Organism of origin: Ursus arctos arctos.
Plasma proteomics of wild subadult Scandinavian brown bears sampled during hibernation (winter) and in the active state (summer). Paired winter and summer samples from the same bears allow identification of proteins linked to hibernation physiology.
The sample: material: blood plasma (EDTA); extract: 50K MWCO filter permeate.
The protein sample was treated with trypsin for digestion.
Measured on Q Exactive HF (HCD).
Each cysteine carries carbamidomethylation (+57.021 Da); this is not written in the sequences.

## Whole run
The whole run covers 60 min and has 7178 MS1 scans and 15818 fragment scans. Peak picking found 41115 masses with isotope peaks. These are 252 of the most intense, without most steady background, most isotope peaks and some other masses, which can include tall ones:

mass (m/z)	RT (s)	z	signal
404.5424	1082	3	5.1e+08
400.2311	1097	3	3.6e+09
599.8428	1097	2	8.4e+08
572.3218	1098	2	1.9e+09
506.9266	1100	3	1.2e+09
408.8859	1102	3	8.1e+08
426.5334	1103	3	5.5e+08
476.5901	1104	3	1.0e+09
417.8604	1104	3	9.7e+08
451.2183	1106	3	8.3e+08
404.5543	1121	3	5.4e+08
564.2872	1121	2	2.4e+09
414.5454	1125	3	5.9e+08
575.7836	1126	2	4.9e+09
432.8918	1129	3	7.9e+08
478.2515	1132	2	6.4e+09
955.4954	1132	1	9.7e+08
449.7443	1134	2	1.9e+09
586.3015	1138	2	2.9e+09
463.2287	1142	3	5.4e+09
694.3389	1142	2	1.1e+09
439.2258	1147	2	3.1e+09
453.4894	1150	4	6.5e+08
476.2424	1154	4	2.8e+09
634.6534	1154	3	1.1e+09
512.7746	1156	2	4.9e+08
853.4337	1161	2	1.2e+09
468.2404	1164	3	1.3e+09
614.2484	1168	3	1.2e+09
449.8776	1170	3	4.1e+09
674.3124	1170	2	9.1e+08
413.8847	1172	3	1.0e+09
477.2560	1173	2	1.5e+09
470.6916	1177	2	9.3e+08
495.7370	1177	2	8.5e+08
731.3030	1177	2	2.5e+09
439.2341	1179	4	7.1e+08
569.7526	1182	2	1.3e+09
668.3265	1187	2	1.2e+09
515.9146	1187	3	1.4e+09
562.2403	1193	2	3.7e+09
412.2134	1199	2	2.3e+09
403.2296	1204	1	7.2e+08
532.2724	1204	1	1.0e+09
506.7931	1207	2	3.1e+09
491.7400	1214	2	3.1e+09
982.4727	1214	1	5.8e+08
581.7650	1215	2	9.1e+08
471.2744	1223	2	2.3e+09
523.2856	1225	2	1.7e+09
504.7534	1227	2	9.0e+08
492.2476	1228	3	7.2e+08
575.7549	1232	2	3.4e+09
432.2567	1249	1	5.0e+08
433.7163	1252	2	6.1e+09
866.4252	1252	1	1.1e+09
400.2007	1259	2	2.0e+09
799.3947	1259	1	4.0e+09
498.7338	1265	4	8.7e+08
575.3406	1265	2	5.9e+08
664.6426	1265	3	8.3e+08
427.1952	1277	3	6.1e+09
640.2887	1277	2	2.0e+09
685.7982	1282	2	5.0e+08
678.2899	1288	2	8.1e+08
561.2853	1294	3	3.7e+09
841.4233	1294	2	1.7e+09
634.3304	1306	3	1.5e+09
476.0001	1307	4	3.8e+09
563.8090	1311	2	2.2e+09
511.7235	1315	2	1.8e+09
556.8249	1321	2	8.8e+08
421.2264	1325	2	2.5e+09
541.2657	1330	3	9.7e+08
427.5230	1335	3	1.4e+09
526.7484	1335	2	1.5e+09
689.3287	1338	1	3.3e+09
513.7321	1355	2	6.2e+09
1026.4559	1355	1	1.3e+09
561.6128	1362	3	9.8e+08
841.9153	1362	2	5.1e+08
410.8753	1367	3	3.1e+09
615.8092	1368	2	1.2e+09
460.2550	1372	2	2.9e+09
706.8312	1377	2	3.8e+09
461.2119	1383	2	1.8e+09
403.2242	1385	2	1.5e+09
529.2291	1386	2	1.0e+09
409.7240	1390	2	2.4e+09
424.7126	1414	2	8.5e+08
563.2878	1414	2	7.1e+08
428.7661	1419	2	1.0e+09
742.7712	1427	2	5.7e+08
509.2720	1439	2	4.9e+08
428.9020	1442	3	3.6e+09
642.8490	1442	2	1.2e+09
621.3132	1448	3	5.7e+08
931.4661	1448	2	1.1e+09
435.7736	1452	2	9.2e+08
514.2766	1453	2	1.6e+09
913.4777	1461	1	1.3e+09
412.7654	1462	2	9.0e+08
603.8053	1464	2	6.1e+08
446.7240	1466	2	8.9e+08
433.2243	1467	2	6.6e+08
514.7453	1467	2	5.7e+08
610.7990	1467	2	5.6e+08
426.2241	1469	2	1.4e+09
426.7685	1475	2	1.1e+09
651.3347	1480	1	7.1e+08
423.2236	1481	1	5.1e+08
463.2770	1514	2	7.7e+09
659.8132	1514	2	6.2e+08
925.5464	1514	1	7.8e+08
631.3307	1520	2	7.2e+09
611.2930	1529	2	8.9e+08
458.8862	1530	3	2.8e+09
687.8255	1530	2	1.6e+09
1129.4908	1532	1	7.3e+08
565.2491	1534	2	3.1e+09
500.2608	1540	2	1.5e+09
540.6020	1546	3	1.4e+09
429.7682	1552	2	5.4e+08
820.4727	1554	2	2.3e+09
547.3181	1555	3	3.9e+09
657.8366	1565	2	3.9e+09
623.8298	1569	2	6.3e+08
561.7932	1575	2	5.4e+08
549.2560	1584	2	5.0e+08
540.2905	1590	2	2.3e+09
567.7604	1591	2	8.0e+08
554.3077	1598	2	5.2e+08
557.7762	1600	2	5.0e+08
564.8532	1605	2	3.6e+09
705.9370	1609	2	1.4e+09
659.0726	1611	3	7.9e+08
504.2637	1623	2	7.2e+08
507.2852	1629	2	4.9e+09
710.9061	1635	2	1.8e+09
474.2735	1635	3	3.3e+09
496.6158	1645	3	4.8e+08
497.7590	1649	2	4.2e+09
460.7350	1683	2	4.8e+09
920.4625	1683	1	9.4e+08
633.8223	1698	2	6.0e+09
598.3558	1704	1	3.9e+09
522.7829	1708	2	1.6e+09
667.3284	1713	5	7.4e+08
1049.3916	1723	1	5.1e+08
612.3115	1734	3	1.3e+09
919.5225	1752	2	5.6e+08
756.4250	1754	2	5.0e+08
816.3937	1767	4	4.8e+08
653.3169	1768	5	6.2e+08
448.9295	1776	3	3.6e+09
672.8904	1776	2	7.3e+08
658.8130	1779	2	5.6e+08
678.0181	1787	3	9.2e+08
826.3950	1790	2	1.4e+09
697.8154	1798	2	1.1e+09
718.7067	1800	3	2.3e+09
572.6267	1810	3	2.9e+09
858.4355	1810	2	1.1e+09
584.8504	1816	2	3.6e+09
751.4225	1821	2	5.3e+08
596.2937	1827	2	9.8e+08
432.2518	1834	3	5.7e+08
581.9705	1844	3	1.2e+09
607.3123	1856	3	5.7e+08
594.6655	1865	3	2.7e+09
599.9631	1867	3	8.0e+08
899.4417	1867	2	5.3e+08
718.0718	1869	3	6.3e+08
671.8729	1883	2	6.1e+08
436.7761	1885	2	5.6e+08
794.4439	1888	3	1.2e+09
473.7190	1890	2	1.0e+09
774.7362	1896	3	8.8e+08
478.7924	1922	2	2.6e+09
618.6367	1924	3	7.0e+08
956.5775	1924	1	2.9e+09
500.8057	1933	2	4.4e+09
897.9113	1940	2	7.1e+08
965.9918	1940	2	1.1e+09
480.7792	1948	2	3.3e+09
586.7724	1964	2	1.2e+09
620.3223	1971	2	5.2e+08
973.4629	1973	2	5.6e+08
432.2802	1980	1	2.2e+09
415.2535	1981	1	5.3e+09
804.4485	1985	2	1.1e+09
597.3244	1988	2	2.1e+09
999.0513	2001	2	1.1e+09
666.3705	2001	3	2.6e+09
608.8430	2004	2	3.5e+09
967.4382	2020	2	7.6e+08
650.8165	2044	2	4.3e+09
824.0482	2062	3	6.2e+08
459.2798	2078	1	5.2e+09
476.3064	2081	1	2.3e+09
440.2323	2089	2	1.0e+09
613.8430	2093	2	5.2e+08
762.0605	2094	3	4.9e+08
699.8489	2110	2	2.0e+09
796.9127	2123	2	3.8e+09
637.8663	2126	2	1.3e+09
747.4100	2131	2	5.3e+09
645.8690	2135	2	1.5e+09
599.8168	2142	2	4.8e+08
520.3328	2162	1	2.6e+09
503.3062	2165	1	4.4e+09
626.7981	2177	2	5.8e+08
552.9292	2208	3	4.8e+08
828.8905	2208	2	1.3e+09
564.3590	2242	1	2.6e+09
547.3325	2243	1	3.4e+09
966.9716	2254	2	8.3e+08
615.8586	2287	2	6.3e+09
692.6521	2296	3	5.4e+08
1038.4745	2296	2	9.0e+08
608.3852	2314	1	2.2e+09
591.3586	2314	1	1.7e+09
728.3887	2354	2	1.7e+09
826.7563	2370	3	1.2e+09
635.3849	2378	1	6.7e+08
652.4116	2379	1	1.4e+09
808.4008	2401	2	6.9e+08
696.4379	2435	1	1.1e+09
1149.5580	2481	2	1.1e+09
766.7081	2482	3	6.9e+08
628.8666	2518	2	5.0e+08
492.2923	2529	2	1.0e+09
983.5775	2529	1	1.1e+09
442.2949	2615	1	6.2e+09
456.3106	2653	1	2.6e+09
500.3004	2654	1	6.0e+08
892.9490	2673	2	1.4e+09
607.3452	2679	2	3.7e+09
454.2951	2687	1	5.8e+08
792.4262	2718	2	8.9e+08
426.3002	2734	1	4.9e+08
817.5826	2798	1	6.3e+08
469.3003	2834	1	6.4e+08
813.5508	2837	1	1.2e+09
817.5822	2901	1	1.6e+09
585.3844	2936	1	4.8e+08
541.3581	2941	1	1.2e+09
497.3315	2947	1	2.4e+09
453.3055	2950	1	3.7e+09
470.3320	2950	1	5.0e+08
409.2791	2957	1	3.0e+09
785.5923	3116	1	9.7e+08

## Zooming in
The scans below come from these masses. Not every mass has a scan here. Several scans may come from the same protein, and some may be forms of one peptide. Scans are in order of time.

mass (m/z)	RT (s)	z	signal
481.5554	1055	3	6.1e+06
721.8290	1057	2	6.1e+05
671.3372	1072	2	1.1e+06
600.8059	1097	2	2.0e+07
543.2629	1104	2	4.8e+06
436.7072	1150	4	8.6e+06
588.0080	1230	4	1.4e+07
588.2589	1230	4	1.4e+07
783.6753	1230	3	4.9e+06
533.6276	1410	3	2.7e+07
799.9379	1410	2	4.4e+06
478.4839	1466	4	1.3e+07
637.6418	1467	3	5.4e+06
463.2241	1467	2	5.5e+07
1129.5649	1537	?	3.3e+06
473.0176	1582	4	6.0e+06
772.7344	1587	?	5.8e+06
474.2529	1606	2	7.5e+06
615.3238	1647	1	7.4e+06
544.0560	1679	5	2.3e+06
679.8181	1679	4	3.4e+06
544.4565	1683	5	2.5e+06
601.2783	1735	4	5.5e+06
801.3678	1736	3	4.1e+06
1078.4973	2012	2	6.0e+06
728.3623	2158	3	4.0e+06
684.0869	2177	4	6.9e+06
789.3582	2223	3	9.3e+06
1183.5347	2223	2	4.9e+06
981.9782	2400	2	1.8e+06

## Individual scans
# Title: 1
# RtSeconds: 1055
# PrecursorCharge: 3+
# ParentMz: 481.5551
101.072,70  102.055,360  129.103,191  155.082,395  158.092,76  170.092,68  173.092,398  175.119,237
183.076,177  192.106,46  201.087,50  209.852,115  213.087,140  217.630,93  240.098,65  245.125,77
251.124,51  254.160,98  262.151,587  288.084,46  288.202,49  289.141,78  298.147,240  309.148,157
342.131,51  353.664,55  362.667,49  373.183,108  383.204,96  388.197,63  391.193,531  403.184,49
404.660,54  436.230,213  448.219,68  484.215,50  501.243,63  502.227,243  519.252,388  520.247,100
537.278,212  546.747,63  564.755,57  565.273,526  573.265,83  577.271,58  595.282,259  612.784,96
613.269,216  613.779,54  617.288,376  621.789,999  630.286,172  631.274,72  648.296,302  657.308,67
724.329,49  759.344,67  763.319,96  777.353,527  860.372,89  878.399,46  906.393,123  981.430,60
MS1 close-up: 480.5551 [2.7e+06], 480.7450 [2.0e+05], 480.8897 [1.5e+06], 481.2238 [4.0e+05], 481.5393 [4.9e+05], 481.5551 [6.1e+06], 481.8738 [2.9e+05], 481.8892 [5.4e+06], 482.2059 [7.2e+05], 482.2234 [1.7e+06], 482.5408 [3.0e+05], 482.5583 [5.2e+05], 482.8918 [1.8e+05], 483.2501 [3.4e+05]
Fragment ions: y1 +R = 175.119, y2 +S = 262.151, y3 +E = 391.193, y4 +Q = 519.252, y5 +E = 648.296, y6 +D = 763.319, y7 +P = 860.372, y9 2+ +RE = 573.265, y10 2+ +P = 621.789, y11 2+ +A = 657.308, b2 +EA = 201.087, y1-NH3 = 158.092, y2-NH3 = 245.125, y3-H2O = 373.183, y4-H2O = 501.243, y4-NH3 = 502.227, y4-H2O 2+ = 251.124, y5-H2O = 630.286, y5-NH3 = 631.274, y9-NH3 2+ = 564.755, y10-H2O 2+ = 612.784, b2-H2O = 183.076, b4-H2O = 436.230, b5-H2O = 565.273, b7-H2O = 777.353, b8-H2O = 906.393, a1 = 102.055, a2 = 173.092, int(PD) = 213.087, int(PR) = 254.160, int(EPD) = 342.131, int(PRE) = 383.204, int(PREPD) = 595.282, int(PREPDE) = 724.329, immonium Q = 101.072
Matches: {"EAPREPDEQESR": 0.99}
Protein: Complement C4-A isoform X1 (C4A, A0A8M1H0V4, Ursus maritimus)

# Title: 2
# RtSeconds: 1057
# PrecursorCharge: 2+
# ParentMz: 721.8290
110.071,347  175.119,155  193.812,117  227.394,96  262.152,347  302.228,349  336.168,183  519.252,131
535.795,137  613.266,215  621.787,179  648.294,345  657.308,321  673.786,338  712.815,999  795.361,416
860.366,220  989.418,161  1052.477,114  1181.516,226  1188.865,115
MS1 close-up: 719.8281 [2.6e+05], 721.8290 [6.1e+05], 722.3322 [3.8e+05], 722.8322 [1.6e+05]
Same neutral mass as scan 1, at another charge and at about the same time. Shared peaks include scan 1's y1, y2, y4, y5, y7, y10 2+ and y11 2+.
Fragment ions: y1 +R = 175.119, y2 +S = 262.152, y4 +QE = 519.252, y5 +E = 648.294, y7 +PD = 860.366, y8 +E = 989.418, y10 2+ +PR = 621.787, y11 2+ +A = 657.308, b7 = 795.361, b9 +EQ = 1052.477, b10 +E = 1181.516, y10-NH3 2+ = 613.266, precursor-H2O 2+ = 712.815
Matches: {"EAPREPDEQESR": 0.99}
Protein: Complement C4-A isoform X1 (C4A, A0A8M1H0V4, Ursus maritimus)

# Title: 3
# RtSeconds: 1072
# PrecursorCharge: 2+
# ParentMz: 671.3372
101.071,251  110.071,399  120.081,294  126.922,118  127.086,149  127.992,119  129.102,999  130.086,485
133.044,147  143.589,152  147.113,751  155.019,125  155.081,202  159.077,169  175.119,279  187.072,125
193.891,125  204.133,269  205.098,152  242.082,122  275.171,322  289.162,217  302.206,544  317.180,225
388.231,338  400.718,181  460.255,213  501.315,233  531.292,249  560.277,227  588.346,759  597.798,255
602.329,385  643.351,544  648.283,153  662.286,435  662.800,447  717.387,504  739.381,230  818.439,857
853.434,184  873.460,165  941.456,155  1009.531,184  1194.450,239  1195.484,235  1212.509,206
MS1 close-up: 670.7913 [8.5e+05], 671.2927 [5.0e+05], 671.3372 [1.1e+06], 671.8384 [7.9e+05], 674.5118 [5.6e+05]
Fragment ions: y1 +K = 147.113, y2 +G = 204.133, y3 +A = 275.171, y5 +GQ = 460.255, y6 +A = 531.292, y7 +A = 602.329, y8 +H = 739.381, y9 +N = 853.434, y11 +GV = 1009.531, y13 2+ +GQ = 597.798, b2 +FG = 205.098, y1-H2O = 129.102, y1-NH3 = 130.086, immonium Q = 101.071, immonium H = 110.071, immonium F = 120.081
Matches: {"FGQGVNHAAGQAGK": 0.99}
Protein: Suprabasin (SBSN, A0A452UWB7, Ursus maritimus)

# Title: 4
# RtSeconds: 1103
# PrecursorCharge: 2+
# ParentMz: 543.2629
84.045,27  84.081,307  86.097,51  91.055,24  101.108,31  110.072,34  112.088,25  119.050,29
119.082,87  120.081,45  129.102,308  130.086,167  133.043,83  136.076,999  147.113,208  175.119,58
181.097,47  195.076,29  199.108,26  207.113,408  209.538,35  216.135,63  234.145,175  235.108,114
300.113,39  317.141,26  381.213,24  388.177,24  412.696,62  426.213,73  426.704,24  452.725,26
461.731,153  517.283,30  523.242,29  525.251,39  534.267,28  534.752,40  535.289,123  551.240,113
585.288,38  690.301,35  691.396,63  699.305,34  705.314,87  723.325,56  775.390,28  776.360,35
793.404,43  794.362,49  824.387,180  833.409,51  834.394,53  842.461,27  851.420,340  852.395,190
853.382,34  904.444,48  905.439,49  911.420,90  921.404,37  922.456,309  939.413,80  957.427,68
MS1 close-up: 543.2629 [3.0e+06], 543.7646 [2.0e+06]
Fragment ions: y1 +K = 147.113, y2 +S = 234.145, y3 +F = 381.213, y5 +PG = 535.289, y7 +CR = 851.420, y7 2+ = 426.213, y8 +A = 922.456, y8 2+ = 461.731, b2 +YA = 235.108, b4 +CR = 551.240, b6 +PG = 705.314, b8 +FS = 939.413, y1-H2O = 129.102, y1-NH3 = 130.086, y2-H2O = 216.135, y7-H2O = 833.409, y7-NH3 = 834.394, y8-H2O = 904.444, y8-H2O 2+ = 452.725, b8-H2O = 921.404, a2 = 207.113, a4 = 523.242, a8 = 911.420, precursor-NH3 2+ = 534.752, int(CR) = 317.141, int(ACR) = 388.177, immonium K-NH3 = 84.081, immonium K = 101.108, immonium R-NH3 = 112.088, immonium F = 120.081, immonium C(cam) = 133.043, immonium Y = 136.076
Matches: {"YACRPGFSK": 0.99}
Protein: Complement component 4 binding protein alpha (A0A452S6A7, Ursus americanus)

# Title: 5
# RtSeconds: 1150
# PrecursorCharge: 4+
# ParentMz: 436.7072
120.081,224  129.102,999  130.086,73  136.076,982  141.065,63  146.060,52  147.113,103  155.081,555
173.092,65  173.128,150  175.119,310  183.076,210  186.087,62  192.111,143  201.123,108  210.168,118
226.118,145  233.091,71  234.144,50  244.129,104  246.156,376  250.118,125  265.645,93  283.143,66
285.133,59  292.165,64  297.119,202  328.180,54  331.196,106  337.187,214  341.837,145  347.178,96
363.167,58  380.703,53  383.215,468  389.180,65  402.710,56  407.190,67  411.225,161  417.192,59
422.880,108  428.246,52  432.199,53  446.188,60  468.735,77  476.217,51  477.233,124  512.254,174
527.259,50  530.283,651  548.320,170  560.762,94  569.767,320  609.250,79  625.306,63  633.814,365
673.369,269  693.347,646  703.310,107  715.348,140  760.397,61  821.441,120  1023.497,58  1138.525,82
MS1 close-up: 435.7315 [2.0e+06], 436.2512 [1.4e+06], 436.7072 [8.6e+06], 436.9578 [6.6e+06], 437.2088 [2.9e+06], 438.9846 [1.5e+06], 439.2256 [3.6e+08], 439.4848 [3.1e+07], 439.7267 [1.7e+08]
Fragment ions: y1 +R = 175.119, y2 +A = 246.156, y3 +H = 383.215, y3 2+ = 192.111, y4 +F = 530.283, y4 2+ = 265.645, y5 +Y = 693.347, y5 2+ = 347.178, y6 +K = 821.441, y6 2+ = 411.225, y7 2+ +D = 468.735, y8 +S = 1023.497, y8 2+ = 512.254, y8 3+ = 341.837, y9 +D = 1138.525, y9 2+ = 569.767, y10 2+ +K = 633.814, y10 3+ = 422.880, y11 2+ +Y = 715.348, y11 3+ = 477.233, y6-NH3 2+ = 402.710, y9-H2O 2+ = 560.762, y10-NH3 2+ = 625.306, b2-H2O = 183.076, b3-H2O = 297.119, b6-H2O = 703.310, a2 = 173.092, int(AN) = 186.087, int(KD) = 244.129, int(FH) = 285.133, int(YK) = 292.165, int(YKD) = 407.190, int(KDSD) = 446.188, immonium F = 120.081, immonium Y = 136.076
Matches: {"EANYKDSDKYFHAR": 0.99}
Protein: Serum amyloid A protein (LOC103659450, A0A384BRG5, Ursus maritimus)

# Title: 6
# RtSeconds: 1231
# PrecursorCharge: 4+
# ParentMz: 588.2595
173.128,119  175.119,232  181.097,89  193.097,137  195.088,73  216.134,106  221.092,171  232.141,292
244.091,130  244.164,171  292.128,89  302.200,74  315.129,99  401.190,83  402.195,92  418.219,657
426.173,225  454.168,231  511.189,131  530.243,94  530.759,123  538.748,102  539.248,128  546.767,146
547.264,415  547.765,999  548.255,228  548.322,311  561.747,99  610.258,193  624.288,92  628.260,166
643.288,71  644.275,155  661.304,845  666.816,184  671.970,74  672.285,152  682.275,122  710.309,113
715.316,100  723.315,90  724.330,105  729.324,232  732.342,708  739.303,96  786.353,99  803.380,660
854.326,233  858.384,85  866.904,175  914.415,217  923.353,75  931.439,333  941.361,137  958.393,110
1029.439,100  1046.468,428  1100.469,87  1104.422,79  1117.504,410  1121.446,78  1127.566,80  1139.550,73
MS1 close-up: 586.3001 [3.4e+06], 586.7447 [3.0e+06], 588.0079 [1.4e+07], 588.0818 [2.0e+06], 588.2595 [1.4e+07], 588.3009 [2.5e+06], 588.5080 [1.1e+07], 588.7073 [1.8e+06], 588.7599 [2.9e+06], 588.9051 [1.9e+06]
Fragment ions: y1 +R = 175.119, y2 +G = 232.141, y3 +W = 418.219, y4 +E = 547.264, y5 +N = 661.304, y6 +A = 732.342, y7 +A = 803.380, y7 2+ = 402.195, y8 +Q = 931.439, y9 +D = 1046.468, y10 +A = 1117.504, y12 2+ +SK = 666.816, y13 2+ +D = 724.330, y16 2+ +GVE = 866.904, y19 3+ +SGH = 671.970, y20 3+ +D = 710.309, y21 3+ +G = 729.324, b2 +YG = 221.092, b11 = 1104.422, y3-NH3 = 401.190, y4-NH3 = 530.243, y5-H2O = 643.288, y5-NH3 = 644.275, y6-NH3 = 715.316, y7-NH3 = 786.353, y8-NH3 = 914.415, y9-NH3 = 1029.439, y10-NH3 = 1100.469, y16-NH3 2+ = 858.384, a2 = 193.097, int(GH) = 195.088, int(SK) = 216.134, int(DQ) = 244.091, int(ADQ) = 315.129
Matches: {"YGDSGHGVEDSKADQAANEWGR picked at isotope +1": 0.99}
Protein: Serum amyloid A protein (LOC103659450, A0A384BRG5, Ursus maritimus)

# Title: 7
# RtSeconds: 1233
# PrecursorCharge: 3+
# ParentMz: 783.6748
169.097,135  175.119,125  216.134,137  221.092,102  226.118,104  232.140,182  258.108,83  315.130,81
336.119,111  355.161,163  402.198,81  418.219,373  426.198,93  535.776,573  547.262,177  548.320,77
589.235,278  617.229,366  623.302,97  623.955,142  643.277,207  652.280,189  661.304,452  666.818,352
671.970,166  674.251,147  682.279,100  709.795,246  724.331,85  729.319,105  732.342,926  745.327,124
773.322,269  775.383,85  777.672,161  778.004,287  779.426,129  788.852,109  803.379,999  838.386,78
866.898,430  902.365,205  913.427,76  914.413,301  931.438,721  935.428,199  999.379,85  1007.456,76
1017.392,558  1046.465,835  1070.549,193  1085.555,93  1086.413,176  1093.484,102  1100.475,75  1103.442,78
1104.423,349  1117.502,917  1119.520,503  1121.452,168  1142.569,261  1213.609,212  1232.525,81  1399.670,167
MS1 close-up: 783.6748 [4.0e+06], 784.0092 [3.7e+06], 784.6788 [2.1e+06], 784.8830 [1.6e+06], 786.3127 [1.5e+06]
Fragment ions: y1 +R = 175.119, y2 +G = 232.140, y3 +W = 418.219, y4 +E = 547.262, y5 +N = 661.304, y6 +A = 732.342, y7 +A = 803.379, y7 2+ = 402.198, y8 +Q = 931.438, y9 +D = 1046.465, y10 +A = 1117.502, y11 2+ +K = 623.302, y12 2+ +S = 666.818, y13 2+ +D = 724.331, y14 2+ +E = 788.852, y15 2+ +V = 838.386, y16 2+ +G = 866.898, y17 2+ +H = 935.428, y19 2+ +SG = 1007.456, y19 3+ = 671.970, y21 2+ +GD = 1093.484, y21 3+ = 729.319, b2 +YG = 221.092, b3 +D = 336.119, b6 +SGH = 617.229, b7 +G = 674.251, b8 +V = 773.322, b9 +E = 902.365, b10 +D = 1017.392, b11 +S = 1104.423, b12 +K = 1232.525, b13 2+ +A = 652.280, b14 2+ +D = 709.795, y8-H2O = 913.427, y8-NH3 = 914.413, y10-NH3 = 1100.475, b10-H2O = 999.379, b11-H2O = 1086.413, b13-H2O 2+ = 643.277, a6 = 589.235, a8 = 745.327, precursor-H2O 3+ = 777.672, precursor-NH3 3+ = 778.004, int(SK) = 216.134, int(ADQ) = 315.130
Matches: {"YGDSGHGVEDSKADQAANEWGR": 0.99}
Protein: Serum amyloid A protein (LOC103659450, A0A384BRG5, Ursus maritimus)

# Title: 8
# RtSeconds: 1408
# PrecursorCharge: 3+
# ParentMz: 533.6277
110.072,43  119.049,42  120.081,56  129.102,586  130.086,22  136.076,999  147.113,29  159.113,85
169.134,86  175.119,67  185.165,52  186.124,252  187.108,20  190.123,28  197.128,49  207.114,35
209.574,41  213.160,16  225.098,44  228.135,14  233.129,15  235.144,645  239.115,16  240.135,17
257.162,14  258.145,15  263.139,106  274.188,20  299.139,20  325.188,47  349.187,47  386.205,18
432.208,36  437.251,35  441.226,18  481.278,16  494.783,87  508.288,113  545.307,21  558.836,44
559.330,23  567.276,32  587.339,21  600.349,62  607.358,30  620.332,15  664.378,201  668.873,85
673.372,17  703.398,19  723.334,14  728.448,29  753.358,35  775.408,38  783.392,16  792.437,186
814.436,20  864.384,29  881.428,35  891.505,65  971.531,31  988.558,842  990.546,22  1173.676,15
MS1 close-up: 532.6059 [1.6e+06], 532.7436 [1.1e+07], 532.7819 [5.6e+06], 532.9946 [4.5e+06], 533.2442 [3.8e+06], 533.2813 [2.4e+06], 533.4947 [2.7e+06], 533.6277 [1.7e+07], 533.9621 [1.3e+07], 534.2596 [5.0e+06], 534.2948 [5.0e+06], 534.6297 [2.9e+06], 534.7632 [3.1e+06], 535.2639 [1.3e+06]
Fragment ions: y1 +R = 175.119, y2 +V = 274.188, y3 +Y = 437.251, y4 +A = 508.288, y5 +V = 607.358, y6 +G = 664.378, y7 +Q = 792.437, y8 +V = 891.505, y9 +P = 988.558, y9 2+ = 494.783, y10 2+ +K = 558.836, y11 +G = 1173.676, y11 2+ = 587.339, y12 2+ +Y = 668.873, b2 +YV = 263.139, y2-NH3 = 257.162, y7-NH3 = 775.408, y9-NH3 = 971.531, a2 = 235.144, int(PV-CO) = 169.134, int(GK) = 186.124, int(PV) = 197.128, int(VQ) = 228.135, int(PVQ) = 325.188, int(YGK) = 349.187, int(PVQGV) = 481.278, immonium Y = 136.076
Matches: {"YVYGKPVQGVAYVR": 0.99}
Protein: Complement C4-A isoform X1 (C4A, A0A8M1H0V4, Ursus maritimus)

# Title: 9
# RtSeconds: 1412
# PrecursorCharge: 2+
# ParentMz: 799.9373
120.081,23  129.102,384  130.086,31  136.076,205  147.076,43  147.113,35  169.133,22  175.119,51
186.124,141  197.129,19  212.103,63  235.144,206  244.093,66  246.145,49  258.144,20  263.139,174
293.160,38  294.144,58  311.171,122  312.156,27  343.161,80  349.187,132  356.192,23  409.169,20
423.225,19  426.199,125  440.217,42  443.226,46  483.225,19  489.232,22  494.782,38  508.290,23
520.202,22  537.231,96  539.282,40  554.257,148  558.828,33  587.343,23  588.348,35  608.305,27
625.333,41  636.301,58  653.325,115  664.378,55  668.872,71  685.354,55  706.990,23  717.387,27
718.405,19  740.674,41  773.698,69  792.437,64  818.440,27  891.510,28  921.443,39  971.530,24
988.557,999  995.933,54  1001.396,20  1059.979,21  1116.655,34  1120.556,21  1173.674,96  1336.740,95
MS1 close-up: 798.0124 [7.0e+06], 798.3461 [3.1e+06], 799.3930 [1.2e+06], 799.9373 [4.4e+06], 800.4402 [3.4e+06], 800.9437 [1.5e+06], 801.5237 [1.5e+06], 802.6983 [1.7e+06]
The same neutral mass as scan 8, at another charge and at about the same time. Shared peaks include that scan's y7, y8, y9, y9 2+, y10 2+, y11, y11 2+ and y12 2+.
Fragment ions: y1 +R = 175.119, y4 +AYV = 508.290, y6 +GV = 664.378, y7 +Q = 792.437, y8 +V = 891.510, y9 +P = 988.557, y9 2+ = 494.782, y10 +K = 1116.655, y10 2+ = 558.828, y11 +G = 1173.674, y11 2+ = 587.343, y12 +Y = 1336.740, y12 2+ = 668.872, y13 2+ +V = 718.405, b2 +YV = 263.139, b3 +Y = 426.199, b4 +G = 483.225, y9-NH3 = 971.530, a2 = 235.144, int(PV-CO) = 169.133, int(GK) = 186.124, int(PV) = 197.129, int(YGK) = 349.187, int(QGVA) = 356.192, immonium Y = 136.076
Matches: {"YVYGKPVQGVAYVR": 0.99}
Protein: Complement C4-A isoform X1 (C4A, A0A8M1H0V4, Ursus maritimus)

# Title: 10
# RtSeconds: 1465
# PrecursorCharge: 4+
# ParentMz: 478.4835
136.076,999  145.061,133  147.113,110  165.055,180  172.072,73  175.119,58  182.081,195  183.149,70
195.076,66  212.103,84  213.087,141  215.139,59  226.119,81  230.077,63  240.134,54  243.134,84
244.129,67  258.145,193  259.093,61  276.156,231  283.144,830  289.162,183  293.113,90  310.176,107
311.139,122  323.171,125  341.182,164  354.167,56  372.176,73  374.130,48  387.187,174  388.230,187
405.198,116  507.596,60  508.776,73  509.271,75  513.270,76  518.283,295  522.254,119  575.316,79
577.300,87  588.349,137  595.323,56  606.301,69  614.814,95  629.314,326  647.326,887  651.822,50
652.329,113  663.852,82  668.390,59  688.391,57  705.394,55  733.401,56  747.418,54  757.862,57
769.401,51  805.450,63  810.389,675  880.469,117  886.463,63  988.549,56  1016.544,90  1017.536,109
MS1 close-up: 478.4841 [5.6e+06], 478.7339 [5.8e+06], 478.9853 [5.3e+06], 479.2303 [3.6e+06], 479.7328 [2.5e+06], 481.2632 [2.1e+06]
Fragment ions: y1 +Y = 182.081, y2 +K = 310.176, y4 +PD = 522.254, y8 = 886.463, y10 2+ +FR = 595.323, y11 2+ +H = 663.852, y13 2+ +PN = 769.401, y13 3+ = 513.270, b2 +SG = 145.061, b4 +ND = 374.130, int(PDK) = 341.182, int(PPGLPD) = 577.300, int(PNHFR) = 652.329, immonium Y = 136.076
Matches: {"SGNDPNHFRPPGLPDKY": 0.99}
Protein: Serum amyloid A protein (LOC103659450, A0A384BRG5, Ursus maritimus)

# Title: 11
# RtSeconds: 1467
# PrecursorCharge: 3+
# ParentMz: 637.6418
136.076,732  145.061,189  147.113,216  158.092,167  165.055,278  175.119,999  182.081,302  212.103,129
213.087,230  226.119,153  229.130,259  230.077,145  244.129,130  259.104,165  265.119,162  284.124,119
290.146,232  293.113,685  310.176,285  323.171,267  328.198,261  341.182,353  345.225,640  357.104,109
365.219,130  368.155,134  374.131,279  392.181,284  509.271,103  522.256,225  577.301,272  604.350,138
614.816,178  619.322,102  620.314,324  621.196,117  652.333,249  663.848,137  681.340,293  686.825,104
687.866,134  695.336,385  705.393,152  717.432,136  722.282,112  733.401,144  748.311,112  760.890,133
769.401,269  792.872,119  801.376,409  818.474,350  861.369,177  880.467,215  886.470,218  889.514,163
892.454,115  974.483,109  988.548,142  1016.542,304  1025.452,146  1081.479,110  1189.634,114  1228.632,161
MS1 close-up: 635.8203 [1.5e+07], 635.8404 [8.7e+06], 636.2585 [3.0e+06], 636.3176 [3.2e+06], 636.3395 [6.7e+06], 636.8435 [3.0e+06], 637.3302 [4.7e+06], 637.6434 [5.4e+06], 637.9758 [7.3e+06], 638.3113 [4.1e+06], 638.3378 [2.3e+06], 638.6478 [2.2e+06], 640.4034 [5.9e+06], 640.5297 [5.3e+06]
The same neutral mass as scan 10, at another charge and at about the same time. Recurring here: scan 10's b2, b4, y1, y2, y4, y8, y11 2+ and y13 2+.
Fragment ions: y1 +Y = 182.081, y2 +K = 310.176, y4 +PD = 522.256, y8 = 886.470, y10 +FR = 1189.634, y11 2+ +H = 663.848, y13 2+ +PN = 769.401, b2 +SG = 145.061, b3 +N = 259.104, b4 +D = 374.131, b7 +PNH = 722.282, b9 +FR = 1025.452, b13 2+ = 695.336, b15 2+ +PD = 801.376, y13-NH3 2+ = 760.890, b4-NH3 = 357.104, b13-NH3 2+ = 686.825, int(PDK) = 341.182, int(PPGL) = 365.219, int(PPGLPD) = 577.301, int(PNHFR) = 652.333, immonium Y = 136.076
Matches: {"SGNDPNHFRPPGLPDKY": 0.99}
Protein: Serum amyloid A protein (LOC103659450, A0A384BRG5, Ursus maritimus)

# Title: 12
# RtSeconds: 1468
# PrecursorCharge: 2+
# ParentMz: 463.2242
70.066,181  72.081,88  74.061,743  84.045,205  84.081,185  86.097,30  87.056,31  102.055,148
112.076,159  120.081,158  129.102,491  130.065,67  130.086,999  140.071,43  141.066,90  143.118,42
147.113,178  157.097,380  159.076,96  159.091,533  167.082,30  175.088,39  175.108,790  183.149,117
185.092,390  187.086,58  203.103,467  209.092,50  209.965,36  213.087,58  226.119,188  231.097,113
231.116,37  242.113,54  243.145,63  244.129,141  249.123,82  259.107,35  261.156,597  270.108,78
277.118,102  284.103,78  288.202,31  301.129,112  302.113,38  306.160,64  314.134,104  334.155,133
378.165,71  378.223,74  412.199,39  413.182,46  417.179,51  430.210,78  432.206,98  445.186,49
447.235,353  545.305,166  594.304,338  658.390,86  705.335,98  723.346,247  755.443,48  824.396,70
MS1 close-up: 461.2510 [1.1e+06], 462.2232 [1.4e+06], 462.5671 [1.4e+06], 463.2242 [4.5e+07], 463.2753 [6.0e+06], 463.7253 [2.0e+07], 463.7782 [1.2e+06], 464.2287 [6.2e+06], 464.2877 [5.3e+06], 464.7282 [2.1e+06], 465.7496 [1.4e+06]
Fragment ions: y1 +K = 147.113, y2 +N = 261.156, y3 +W = 447.235, y4 +F = 594.304, y5 +E = 723.346, y6 +T = 824.396, b2 +TT = 203.103, y1-H2O = 129.102, y1-NH3 = 130.086, y2-H2O = 243.145, y2-NH3 = 244.129, y3-NH3 = 430.210, y5-H2O = 705.335, b2-H2O = 185.092, b3-H2O = 314.134, a1 = 74.061, a2 = 175.108, int(TE-H2O) = 213.087, int(TE) = 231.097, int(EF-CO) = 249.123, int(EF-H2O) = 259.107, int(EF) = 277.118, int(WN) = 301.129, int(FW-CO) = 306.160, int(FW) = 334.155, int(TEF) = 378.165, immonium E-H2O = 84.045, immonium K-NH3 = 84.081, immonium N = 87.056, immonium E = 102.055, immonium F = 120.081, immonium W = 159.091
Matches: {"TTEFWNK": 0.99}
Protein: Coagulation factor X (F10, A0A452R3F7, Ursus americanus)

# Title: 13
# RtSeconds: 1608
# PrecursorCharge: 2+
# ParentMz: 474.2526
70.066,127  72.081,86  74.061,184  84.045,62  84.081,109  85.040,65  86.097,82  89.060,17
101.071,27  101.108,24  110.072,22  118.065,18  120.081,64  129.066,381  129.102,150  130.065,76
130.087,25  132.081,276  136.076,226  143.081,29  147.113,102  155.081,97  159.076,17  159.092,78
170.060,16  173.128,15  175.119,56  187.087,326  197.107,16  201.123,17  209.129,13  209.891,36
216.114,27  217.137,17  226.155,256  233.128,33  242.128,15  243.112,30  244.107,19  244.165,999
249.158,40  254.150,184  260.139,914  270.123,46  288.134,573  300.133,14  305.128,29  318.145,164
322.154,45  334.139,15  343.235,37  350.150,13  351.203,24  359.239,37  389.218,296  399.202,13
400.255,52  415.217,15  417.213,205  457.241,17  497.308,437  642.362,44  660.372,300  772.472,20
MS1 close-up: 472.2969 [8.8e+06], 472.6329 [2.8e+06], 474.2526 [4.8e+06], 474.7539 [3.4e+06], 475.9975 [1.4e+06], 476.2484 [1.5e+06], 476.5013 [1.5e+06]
Fragment ions: y1 +K = 147.113, y2 +P = 244.165, y3 +V = 343.235, y4 +G = 400.255, y5 +P = 497.308, y5 2+ = 249.158, y6 +Y = 660.372, b2 +TW = 288.134, y1-H2O = 129.102, y1-NH3 = 130.087, y2-H2O = 226.155, y7-NH3 2+ = 415.217, b2-H2O = 270.123, a1 = 74.061, a2 = 260.139, int(PG) = 155.081, int(PGV) = 254.150, int(YPG) = 318.145, int(WY-CO) = 322.154, int(WY) = 350.150, int(PGVP) = 351.203, int(YPGV) = 417.213, immonium P = 70.066, immonium V = 72.081, immonium K-NH3 = 84.081, immonium K = 101.108, immonium Y = 136.076, immonium W = 159.092
Matches: {"TWYPGVPK": 0.99}
Protein: Complement component 4 binding protein alpha (A0A452S6A7, Ursus americanus)

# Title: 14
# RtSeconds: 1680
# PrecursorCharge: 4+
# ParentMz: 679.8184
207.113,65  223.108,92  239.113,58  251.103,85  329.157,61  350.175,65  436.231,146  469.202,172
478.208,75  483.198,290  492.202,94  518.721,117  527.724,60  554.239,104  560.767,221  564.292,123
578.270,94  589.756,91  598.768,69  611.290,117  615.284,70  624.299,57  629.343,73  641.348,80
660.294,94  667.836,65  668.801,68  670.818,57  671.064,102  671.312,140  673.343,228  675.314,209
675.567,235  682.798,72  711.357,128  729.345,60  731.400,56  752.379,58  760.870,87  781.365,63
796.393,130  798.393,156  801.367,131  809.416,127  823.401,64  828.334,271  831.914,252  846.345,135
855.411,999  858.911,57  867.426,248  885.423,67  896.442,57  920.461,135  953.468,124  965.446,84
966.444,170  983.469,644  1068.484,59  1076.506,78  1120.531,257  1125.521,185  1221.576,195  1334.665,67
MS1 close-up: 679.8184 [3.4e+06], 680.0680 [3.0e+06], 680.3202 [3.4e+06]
Fragment ions: y4 = 436.231, y5 +Q = 564.292, y6 +F = 711.357, y7 +S = 798.393, y8 +G = 855.411, y9 +Q = 983.469, y10 +H = 1120.531, y10 2+ = 560.767, y11 +T = 1221.576, y11 2+ = 611.290, y12 +L = 1334.665, y12 2+ = 667.836, y13 2+ +W = 760.870, y14 2+ +A = 796.393, y15 2+ +A = 831.914, y16 2+ +A = 867.426, y17 3+ +H = 624.299, y20 3+ +EAD = 729.345, y22 3+ +SE = 801.367, b6 = 660.294, b8 +AD = 846.345, b9 2+ +H = 492.202, b10 2+ +A = 527.724, b12 2+ +AA = 598.768, y7-NH3 = 781.365, y9-H2O = 965.446, y9-NH3 = 966.444, y15-NH3 2+ = 823.401, y16-NH3 2+ = 858.911, b8-H2O = 828.334, b9-H2O 2+ = 483.198, b10-H2O 2+ = 518.721, b11-H2O 2+ = 554.239, b12-H2O 2+ = 589.756, b13-H2O 2+ = 682.798, b20-NH3 2+ = 1068.484, precursor-H2O 4+ = 675.314, precursor-NH3 4+ = 675.567, int(TH) = 239.113
Matches: {"EGKSEEADHAAAWLTHQGSFQGGFR": 0.99}
Protein: Complement C4-A isoform X1 (C4A, A0A8M1H0V4, Ursus maritimus)

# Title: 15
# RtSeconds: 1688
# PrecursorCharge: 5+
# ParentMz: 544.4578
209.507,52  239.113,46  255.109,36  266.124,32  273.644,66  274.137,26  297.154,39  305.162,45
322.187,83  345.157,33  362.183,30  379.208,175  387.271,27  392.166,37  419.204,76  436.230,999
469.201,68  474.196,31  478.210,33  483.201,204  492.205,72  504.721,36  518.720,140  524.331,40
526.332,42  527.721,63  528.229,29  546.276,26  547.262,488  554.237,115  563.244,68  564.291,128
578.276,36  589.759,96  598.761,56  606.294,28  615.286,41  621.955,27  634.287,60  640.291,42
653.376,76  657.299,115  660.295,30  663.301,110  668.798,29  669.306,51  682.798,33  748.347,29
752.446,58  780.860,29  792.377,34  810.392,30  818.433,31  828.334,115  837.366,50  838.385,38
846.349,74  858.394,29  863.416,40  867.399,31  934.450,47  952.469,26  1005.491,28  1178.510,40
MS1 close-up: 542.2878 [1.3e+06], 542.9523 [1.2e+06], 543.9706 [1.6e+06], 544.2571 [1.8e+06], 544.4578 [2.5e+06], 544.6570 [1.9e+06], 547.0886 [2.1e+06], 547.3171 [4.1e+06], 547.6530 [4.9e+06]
Fragment ions: y2 +FR = 322.187, y3 +G = 379.208, y4 +G = 436.230, y5 +Q = 564.291, b5 2+ = 266.124, b8 +EAD = 846.349, b9 2+ +H = 492.205, b10 2+ +A = 527.721, b11 2+ +A = 563.244, b12 2+ +A = 598.761, b14 2+ +WL = 748.347, b16 2+ +TH = 867.399, b18 3+ +QG = 640.291, b19 3+ +S = 669.306, y2-NH3 = 305.162, y3-NH3 = 362.183, y4-NH3 = 419.204, y5-NH3 = 547.262, y5-NH3 2+ = 274.137, y8-NH3 = 838.385, b3-H2O = 297.154, b8-H2O = 828.334, b9-H2O 2+ = 483.201, b10-H2O 2+ = 518.720, b11-H2O 2+ = 554.237, b12-H2O = 1178.510, b12-H2O 2+ = 589.759, b13-H2O 2+ = 682.798, b16-H2O 2+ = 858.394, int(TH) = 239.113
Matches: {"EGKSEEADHAAAWLTHQGSFQGGFR picked at isotope +2": 0.99}
Protein: Complement C4-A isoform X1 (C4A, A0A8M1H0V4, Ursus maritimus)

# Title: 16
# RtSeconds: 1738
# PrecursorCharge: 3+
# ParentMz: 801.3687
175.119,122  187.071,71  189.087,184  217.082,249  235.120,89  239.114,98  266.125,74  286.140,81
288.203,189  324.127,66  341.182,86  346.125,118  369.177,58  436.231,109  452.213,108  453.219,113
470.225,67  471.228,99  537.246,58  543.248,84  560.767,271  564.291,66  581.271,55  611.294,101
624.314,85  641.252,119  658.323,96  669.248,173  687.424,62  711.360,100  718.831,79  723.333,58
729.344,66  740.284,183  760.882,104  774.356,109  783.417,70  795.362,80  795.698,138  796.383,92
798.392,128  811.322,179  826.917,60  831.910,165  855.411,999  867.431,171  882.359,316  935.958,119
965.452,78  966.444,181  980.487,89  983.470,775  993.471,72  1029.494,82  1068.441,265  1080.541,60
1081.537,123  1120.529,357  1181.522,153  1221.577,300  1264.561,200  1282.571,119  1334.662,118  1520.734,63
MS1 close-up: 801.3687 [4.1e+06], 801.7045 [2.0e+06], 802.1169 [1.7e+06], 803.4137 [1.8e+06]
Compared with scan 14, this peptide measures about 314.16 Da lighter. The peaks in common include that scan's y10, y10 2+, y11, y11 2+, y12, y15 2+, y16 2+ and y20 3+. Moved by the same mass: scan 14's b6 to 346.125 (b3 here).
Fragment ions: y1 +R = 175.119, y4 +GGF = 436.231, y5 +Q = 564.291, y6 +F = 711.360, y7 +S = 798.392, y8 +G = 855.411, y9 +Q = 983.470, y10 +H = 1120.529, y10 2+ = 560.767, y11 +T = 1221.577, y11 2+ = 611.294, y12 +L = 1334.662, y13 +W = 1520.734, y15 2+ +AA = 831.910, y16 2+ +A = 867.431, y17 2+ +H = 935.958, y18 2+ +D = 993.471, y20 3+ +EA = 729.344, b2 +SE = 217.082, b3 +E = 346.125, b6 +ADH = 669.248, b7 +A = 740.284, b8 +A = 811.322, b9 +A = 882.359, b10 +W = 1068.441, b11 +L = 1181.522, b12 +T = 1282.571, y9-H2O = 965.452, y9-NH3 = 966.444, b12-H2O = 1264.561, a2 = 189.087, a6 = 641.252, precursor-H2O 3+ = 795.362, precursor-NH3 3+ = 795.698, int(AD) = 187.071, int(TH) = 239.114, int(HQ) = 266.125
Matches: {"SEEADHAAAWLTHQGSFQGGFR": 0.99}
Protein: Complement C4-A isoform X1 (C4A, A0A8M1H0V4, Ursus maritimus)

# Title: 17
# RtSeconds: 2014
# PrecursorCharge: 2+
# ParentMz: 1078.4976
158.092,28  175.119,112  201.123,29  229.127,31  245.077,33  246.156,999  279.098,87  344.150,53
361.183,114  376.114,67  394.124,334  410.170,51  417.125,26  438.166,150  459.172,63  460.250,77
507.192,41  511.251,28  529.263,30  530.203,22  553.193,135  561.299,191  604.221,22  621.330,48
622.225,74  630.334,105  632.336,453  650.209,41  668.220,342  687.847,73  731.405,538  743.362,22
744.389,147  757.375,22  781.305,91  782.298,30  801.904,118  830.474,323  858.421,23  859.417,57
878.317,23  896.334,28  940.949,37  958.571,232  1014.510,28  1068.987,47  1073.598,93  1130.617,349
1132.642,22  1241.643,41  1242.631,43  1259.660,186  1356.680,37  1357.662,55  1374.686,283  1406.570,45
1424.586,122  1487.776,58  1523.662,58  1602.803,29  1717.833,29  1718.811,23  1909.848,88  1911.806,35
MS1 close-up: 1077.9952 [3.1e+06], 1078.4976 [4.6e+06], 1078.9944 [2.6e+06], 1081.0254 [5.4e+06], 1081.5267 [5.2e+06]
Fragment ions: no ion series assigned
Matches: no reliable match

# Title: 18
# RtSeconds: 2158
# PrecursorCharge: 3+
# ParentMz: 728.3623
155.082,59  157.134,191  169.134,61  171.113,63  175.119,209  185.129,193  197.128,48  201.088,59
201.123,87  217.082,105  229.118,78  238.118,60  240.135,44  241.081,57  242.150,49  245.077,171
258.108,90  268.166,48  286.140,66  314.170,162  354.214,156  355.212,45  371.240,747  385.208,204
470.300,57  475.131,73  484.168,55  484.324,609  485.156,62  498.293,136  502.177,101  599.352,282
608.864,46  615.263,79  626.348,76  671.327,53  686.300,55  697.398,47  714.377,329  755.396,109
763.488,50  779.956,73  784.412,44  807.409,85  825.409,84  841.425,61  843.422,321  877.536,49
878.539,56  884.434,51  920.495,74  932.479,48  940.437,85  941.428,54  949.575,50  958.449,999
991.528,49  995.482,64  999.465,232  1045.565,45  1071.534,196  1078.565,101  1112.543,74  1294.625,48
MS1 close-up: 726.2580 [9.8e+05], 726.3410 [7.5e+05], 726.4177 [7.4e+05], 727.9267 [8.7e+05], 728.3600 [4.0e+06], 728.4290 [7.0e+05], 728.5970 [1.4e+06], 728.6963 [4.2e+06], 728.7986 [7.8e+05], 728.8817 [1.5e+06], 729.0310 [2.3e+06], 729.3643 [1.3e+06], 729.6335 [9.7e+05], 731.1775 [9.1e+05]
Fragment ions: y1 +R = 175.119, y3 +PV = 371.240, y4 +I = 484.324, y5 +D = 599.352, y6 +D = 714.377, y7 +E = 843.422, y8 +D = 958.449, y9 +I = 1071.534, b2 +AL = 185.129, b3 +E = 314.170, b4 +A = 385.208, b5 +L = 498.293, b6 +Q = 626.348, b7 +E = 755.396, b8 +E = 884.434, b9 +D = 999.465, b10 +L = 1112.543, y3-NH3 = 354.214, y7-H2O = 825.409, y8-H2O = 940.437, y8-NH3 = 941.428, a2 = 157.134, a5 = 470.300, int(PV-CO) = 169.134, int(PV) = 197.128, int(EA) = 201.088, int(DL-CO) = 201.123, int(ED-CO) = 217.082, int(DL) = 229.118, int(LQ) = 242.150, int(ED) = 245.077, int(QE) = 258.108, int(DEDD) = 475.131, int(QEED) = 502.177
Matches: {"ALEALQEEDLIDEDDIPVR": 0.99}
Protein: Complement C4-A isoform X1 (C4A, A0A8M1H0V4, Ursus maritimus)

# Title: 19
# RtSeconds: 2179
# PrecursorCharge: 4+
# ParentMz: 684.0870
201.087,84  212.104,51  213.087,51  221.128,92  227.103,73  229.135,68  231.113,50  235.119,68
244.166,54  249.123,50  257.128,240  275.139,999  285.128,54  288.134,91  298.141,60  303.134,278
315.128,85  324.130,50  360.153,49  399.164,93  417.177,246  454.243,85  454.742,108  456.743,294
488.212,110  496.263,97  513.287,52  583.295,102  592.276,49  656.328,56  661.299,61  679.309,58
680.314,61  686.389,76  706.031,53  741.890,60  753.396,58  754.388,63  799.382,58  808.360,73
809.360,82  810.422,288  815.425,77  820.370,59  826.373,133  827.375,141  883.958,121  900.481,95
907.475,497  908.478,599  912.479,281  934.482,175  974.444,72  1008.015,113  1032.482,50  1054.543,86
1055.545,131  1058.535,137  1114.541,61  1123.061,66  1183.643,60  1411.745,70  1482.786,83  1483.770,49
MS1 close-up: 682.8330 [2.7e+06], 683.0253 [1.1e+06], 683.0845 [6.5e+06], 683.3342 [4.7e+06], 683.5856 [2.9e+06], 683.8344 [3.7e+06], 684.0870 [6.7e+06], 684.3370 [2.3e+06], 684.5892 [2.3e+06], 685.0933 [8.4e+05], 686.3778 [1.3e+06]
Fragment ions: no ion series assigned
Matches: unidentified

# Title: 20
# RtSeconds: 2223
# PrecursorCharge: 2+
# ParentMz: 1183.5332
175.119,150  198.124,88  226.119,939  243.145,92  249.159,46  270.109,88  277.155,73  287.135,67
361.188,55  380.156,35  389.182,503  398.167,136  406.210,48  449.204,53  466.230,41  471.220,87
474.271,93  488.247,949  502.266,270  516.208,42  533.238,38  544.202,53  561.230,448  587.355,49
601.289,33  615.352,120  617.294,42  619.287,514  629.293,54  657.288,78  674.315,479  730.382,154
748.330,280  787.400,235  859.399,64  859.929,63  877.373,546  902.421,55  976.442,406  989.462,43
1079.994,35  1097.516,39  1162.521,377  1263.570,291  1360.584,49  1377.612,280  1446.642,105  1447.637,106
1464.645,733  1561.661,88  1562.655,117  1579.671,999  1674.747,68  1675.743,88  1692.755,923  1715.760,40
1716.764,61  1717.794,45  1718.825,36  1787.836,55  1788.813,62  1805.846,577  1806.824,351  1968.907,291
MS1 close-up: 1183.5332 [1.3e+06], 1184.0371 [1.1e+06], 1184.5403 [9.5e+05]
Fragment ions: y1 +R = 175.119, y4 +PSE = 488.247, y5 +M = 619.287, y6 +E = 748.330, y7 +E = 877.373, y8 +V = 976.442, y9 +W = 1162.521, y10 +T = 1263.570, y11 +N = 1377.612, y12 +S = 1464.645, y13 +D = 1579.671, y14 +L = 1692.755, y15 +L = 1805.846, y16 +Y = 1968.907, y18 2+ +PQ = 1097.516, b3 +GDP = 270.109, b4 +Q = 398.167, b5 +Y = 561.230, b6 +L = 674.315, b7 +L = 787.400, b8 +D = 902.421, b9 +S = 989.462, y2-NH3 = 287.135, y4-NH3 = 471.220, y11-NH3 = 1360.584, y12-H2O = 1446.642, y13-H2O = 1561.661, y13-NH3 = 1562.655, y14-H2O = 1674.747, y14-NH3 = 1675.743, y15-H2O = 1787.836, y15-NH3 = 1788.813, b4-H2O = 380.156, b5-NH3 = 544.202, b6-NH3 = 657.288, a5 = 533.238, int(PQ-CO) = 198.124, int(PQ) = 226.119, int(YL-CO) = 249.159, int(YL) = 277.155, int(PQY) = 389.182, int(PQYL) = 502.266, int(PQYLL) = 615.352, int(PQYLLD) = 730.382, y12-H2O iso1 = 1447.637
Matches: {"GDPQYLLDSNTWVEEMPSER": 0.99}
Protein: Complement C4-A isoform X1 (C4A, A0A8M1H0V4, Ursus maritimus)

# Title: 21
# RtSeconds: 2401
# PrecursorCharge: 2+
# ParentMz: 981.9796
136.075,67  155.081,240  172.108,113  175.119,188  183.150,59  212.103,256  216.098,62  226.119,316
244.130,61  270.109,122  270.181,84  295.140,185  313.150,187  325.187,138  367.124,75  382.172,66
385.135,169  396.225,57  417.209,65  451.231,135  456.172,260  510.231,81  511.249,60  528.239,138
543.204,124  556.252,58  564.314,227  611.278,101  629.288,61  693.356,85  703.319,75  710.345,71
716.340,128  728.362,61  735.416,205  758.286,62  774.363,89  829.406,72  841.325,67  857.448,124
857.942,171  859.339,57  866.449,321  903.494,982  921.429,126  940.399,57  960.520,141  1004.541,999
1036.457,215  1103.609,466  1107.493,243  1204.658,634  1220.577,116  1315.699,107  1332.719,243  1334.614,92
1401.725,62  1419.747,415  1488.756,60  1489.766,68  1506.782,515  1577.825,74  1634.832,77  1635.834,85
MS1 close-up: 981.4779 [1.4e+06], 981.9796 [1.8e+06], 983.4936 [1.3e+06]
Fragment ions: y1 +R = 175.119, y3 +FE = 451.231, y4 +L = 564.314, y5 +E = 693.356, y7 +PL = 903.494, y8 +T = 1004.541, y9 +V = 1103.609, y10 +T = 1204.658, y11 +Q = 1332.719, y12 +S = 1419.747, y13 +S = 1506.782, y14 +A = 1577.825, y15 +G = 1634.832, y16 2+ +P = 866.449, b4 = 385.135, b5 +A = 456.172, b6 +S = 543.204, b9 +SQT = 859.339, y11-NH3 = 1315.699, y12-H2O = 1401.725, y13-H2O = 1488.756, y13-NH3 = 1489.766, y16-H2O 2+ = 857.448, y16-NH3 2+ = 857.942, b4-H2O = 367.124, b9-H2O = 841.325, b10-H2O = 940.399, int(PG) = 155.081, int(SQ) = 216.098, int(PGA) = 226.119, int(DPG) = 270.109, int(PGAS) = 313.150, int(PGASSQ) = 528.239, y15 iso1 = 1635.834
Matches: {"DDPGASSQTVTPLELFER picked at isotope +1": 0.99}
Protein: Complement C4-A isoform X1 (C4A, A0A8M1H0V4, Ursus maritimus)

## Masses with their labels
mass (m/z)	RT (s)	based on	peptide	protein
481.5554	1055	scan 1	EAPREPDEQESR	C4A
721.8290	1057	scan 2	EAPREPDEQESR	C4A
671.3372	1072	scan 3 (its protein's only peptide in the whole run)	FGQGVNHAAGQAGK	SBSN (rests on one peptide)
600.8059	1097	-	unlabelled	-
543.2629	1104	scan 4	YACRPGFSK	Complement component 4 binding protein alpha (A0A452S6A7)
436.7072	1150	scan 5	EANYKDSDKYFHAR	Serum amyloid A protein (A0A384BRG5)
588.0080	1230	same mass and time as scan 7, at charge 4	YGDSGHGVEDSKADQAANEWGR	Serum amyloid A protein (A0A384BRG5)
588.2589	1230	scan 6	YGDSGHGVEDSKADQAANEWGR picked at isotope +1	Serum amyloid A protein (A0A384BRG5)
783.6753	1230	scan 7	YGDSGHGVEDSKADQAANEWGR	Serum amyloid A protein (A0A384BRG5)
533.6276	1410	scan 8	YVYGKPVQGVAYVR	C4A
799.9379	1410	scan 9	YVYGKPVQGVAYVR	C4A
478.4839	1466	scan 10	SGNDPNHFRPPGLPDKY	Serum amyloid A protein (A0A384BRG5)
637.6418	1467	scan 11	SGNDPNHFRPPGLPDKY	Serum amyloid A protein (A0A384BRG5)
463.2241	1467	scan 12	TTEFWNK	F10
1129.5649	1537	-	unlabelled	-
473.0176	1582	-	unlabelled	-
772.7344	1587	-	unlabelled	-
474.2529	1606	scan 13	TWYPGVPK	Complement component 4 binding protein alpha (A0A452S6A7)
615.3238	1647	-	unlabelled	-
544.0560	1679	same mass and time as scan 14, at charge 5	EGKSEEADHAAAWLTHQGSFQGGFR	C4A
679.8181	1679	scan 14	EGKSEEADHAAAWLTHQGSFQGGFR	C4A
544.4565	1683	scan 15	EGKSEEADHAAAWLTHQGSFQGGFR picked at isotope +2	C4A
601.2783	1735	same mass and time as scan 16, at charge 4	SEEADHAAAWLTHQGSFQGGFR	C4A
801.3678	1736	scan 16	SEEADHAAAWLTHQGSFQGGFR	C4A
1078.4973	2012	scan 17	unlabelled	-
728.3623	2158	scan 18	ALEALQEEDLIDEDDIPVR	C4A
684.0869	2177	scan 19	unlabelled	-
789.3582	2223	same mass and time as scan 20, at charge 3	GDPQYLLDSNTWVEEMPSER	C4A
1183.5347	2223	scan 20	GDPQYLLDSNTWVEEMPSER	C4A
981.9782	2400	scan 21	DDPGASSQTVTPLELFER picked at isotope +1	C4A

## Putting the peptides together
- Scans 1, 2, 8, 9, 14, 15, 16, 18, 20 and 21: 7 peptides of Complement C4-A isoform X1 (C4A, A0A8M1H0V4, Ursus maritimus). These scans cover residues 269-282, 755-773, 1274-1298, 1427-1444, 1452-1463 and 1695-1714 of its 1742 residues.
- Scans 4 and 13: 2 peptides of Complement component 4 binding protein alpha (A0A452S6A7, Ursus americanus). These scans cover residues 84-92 and 538-545 of its 605 residues.
- Scans 5, 6, 7, 10 and 11: 3 peptides of Serum amyloid A protein (LOC103659450, A0A384BRG5, Ursus maritimus). These scans cover residues 28-41 and 76-114 of its 114 residues.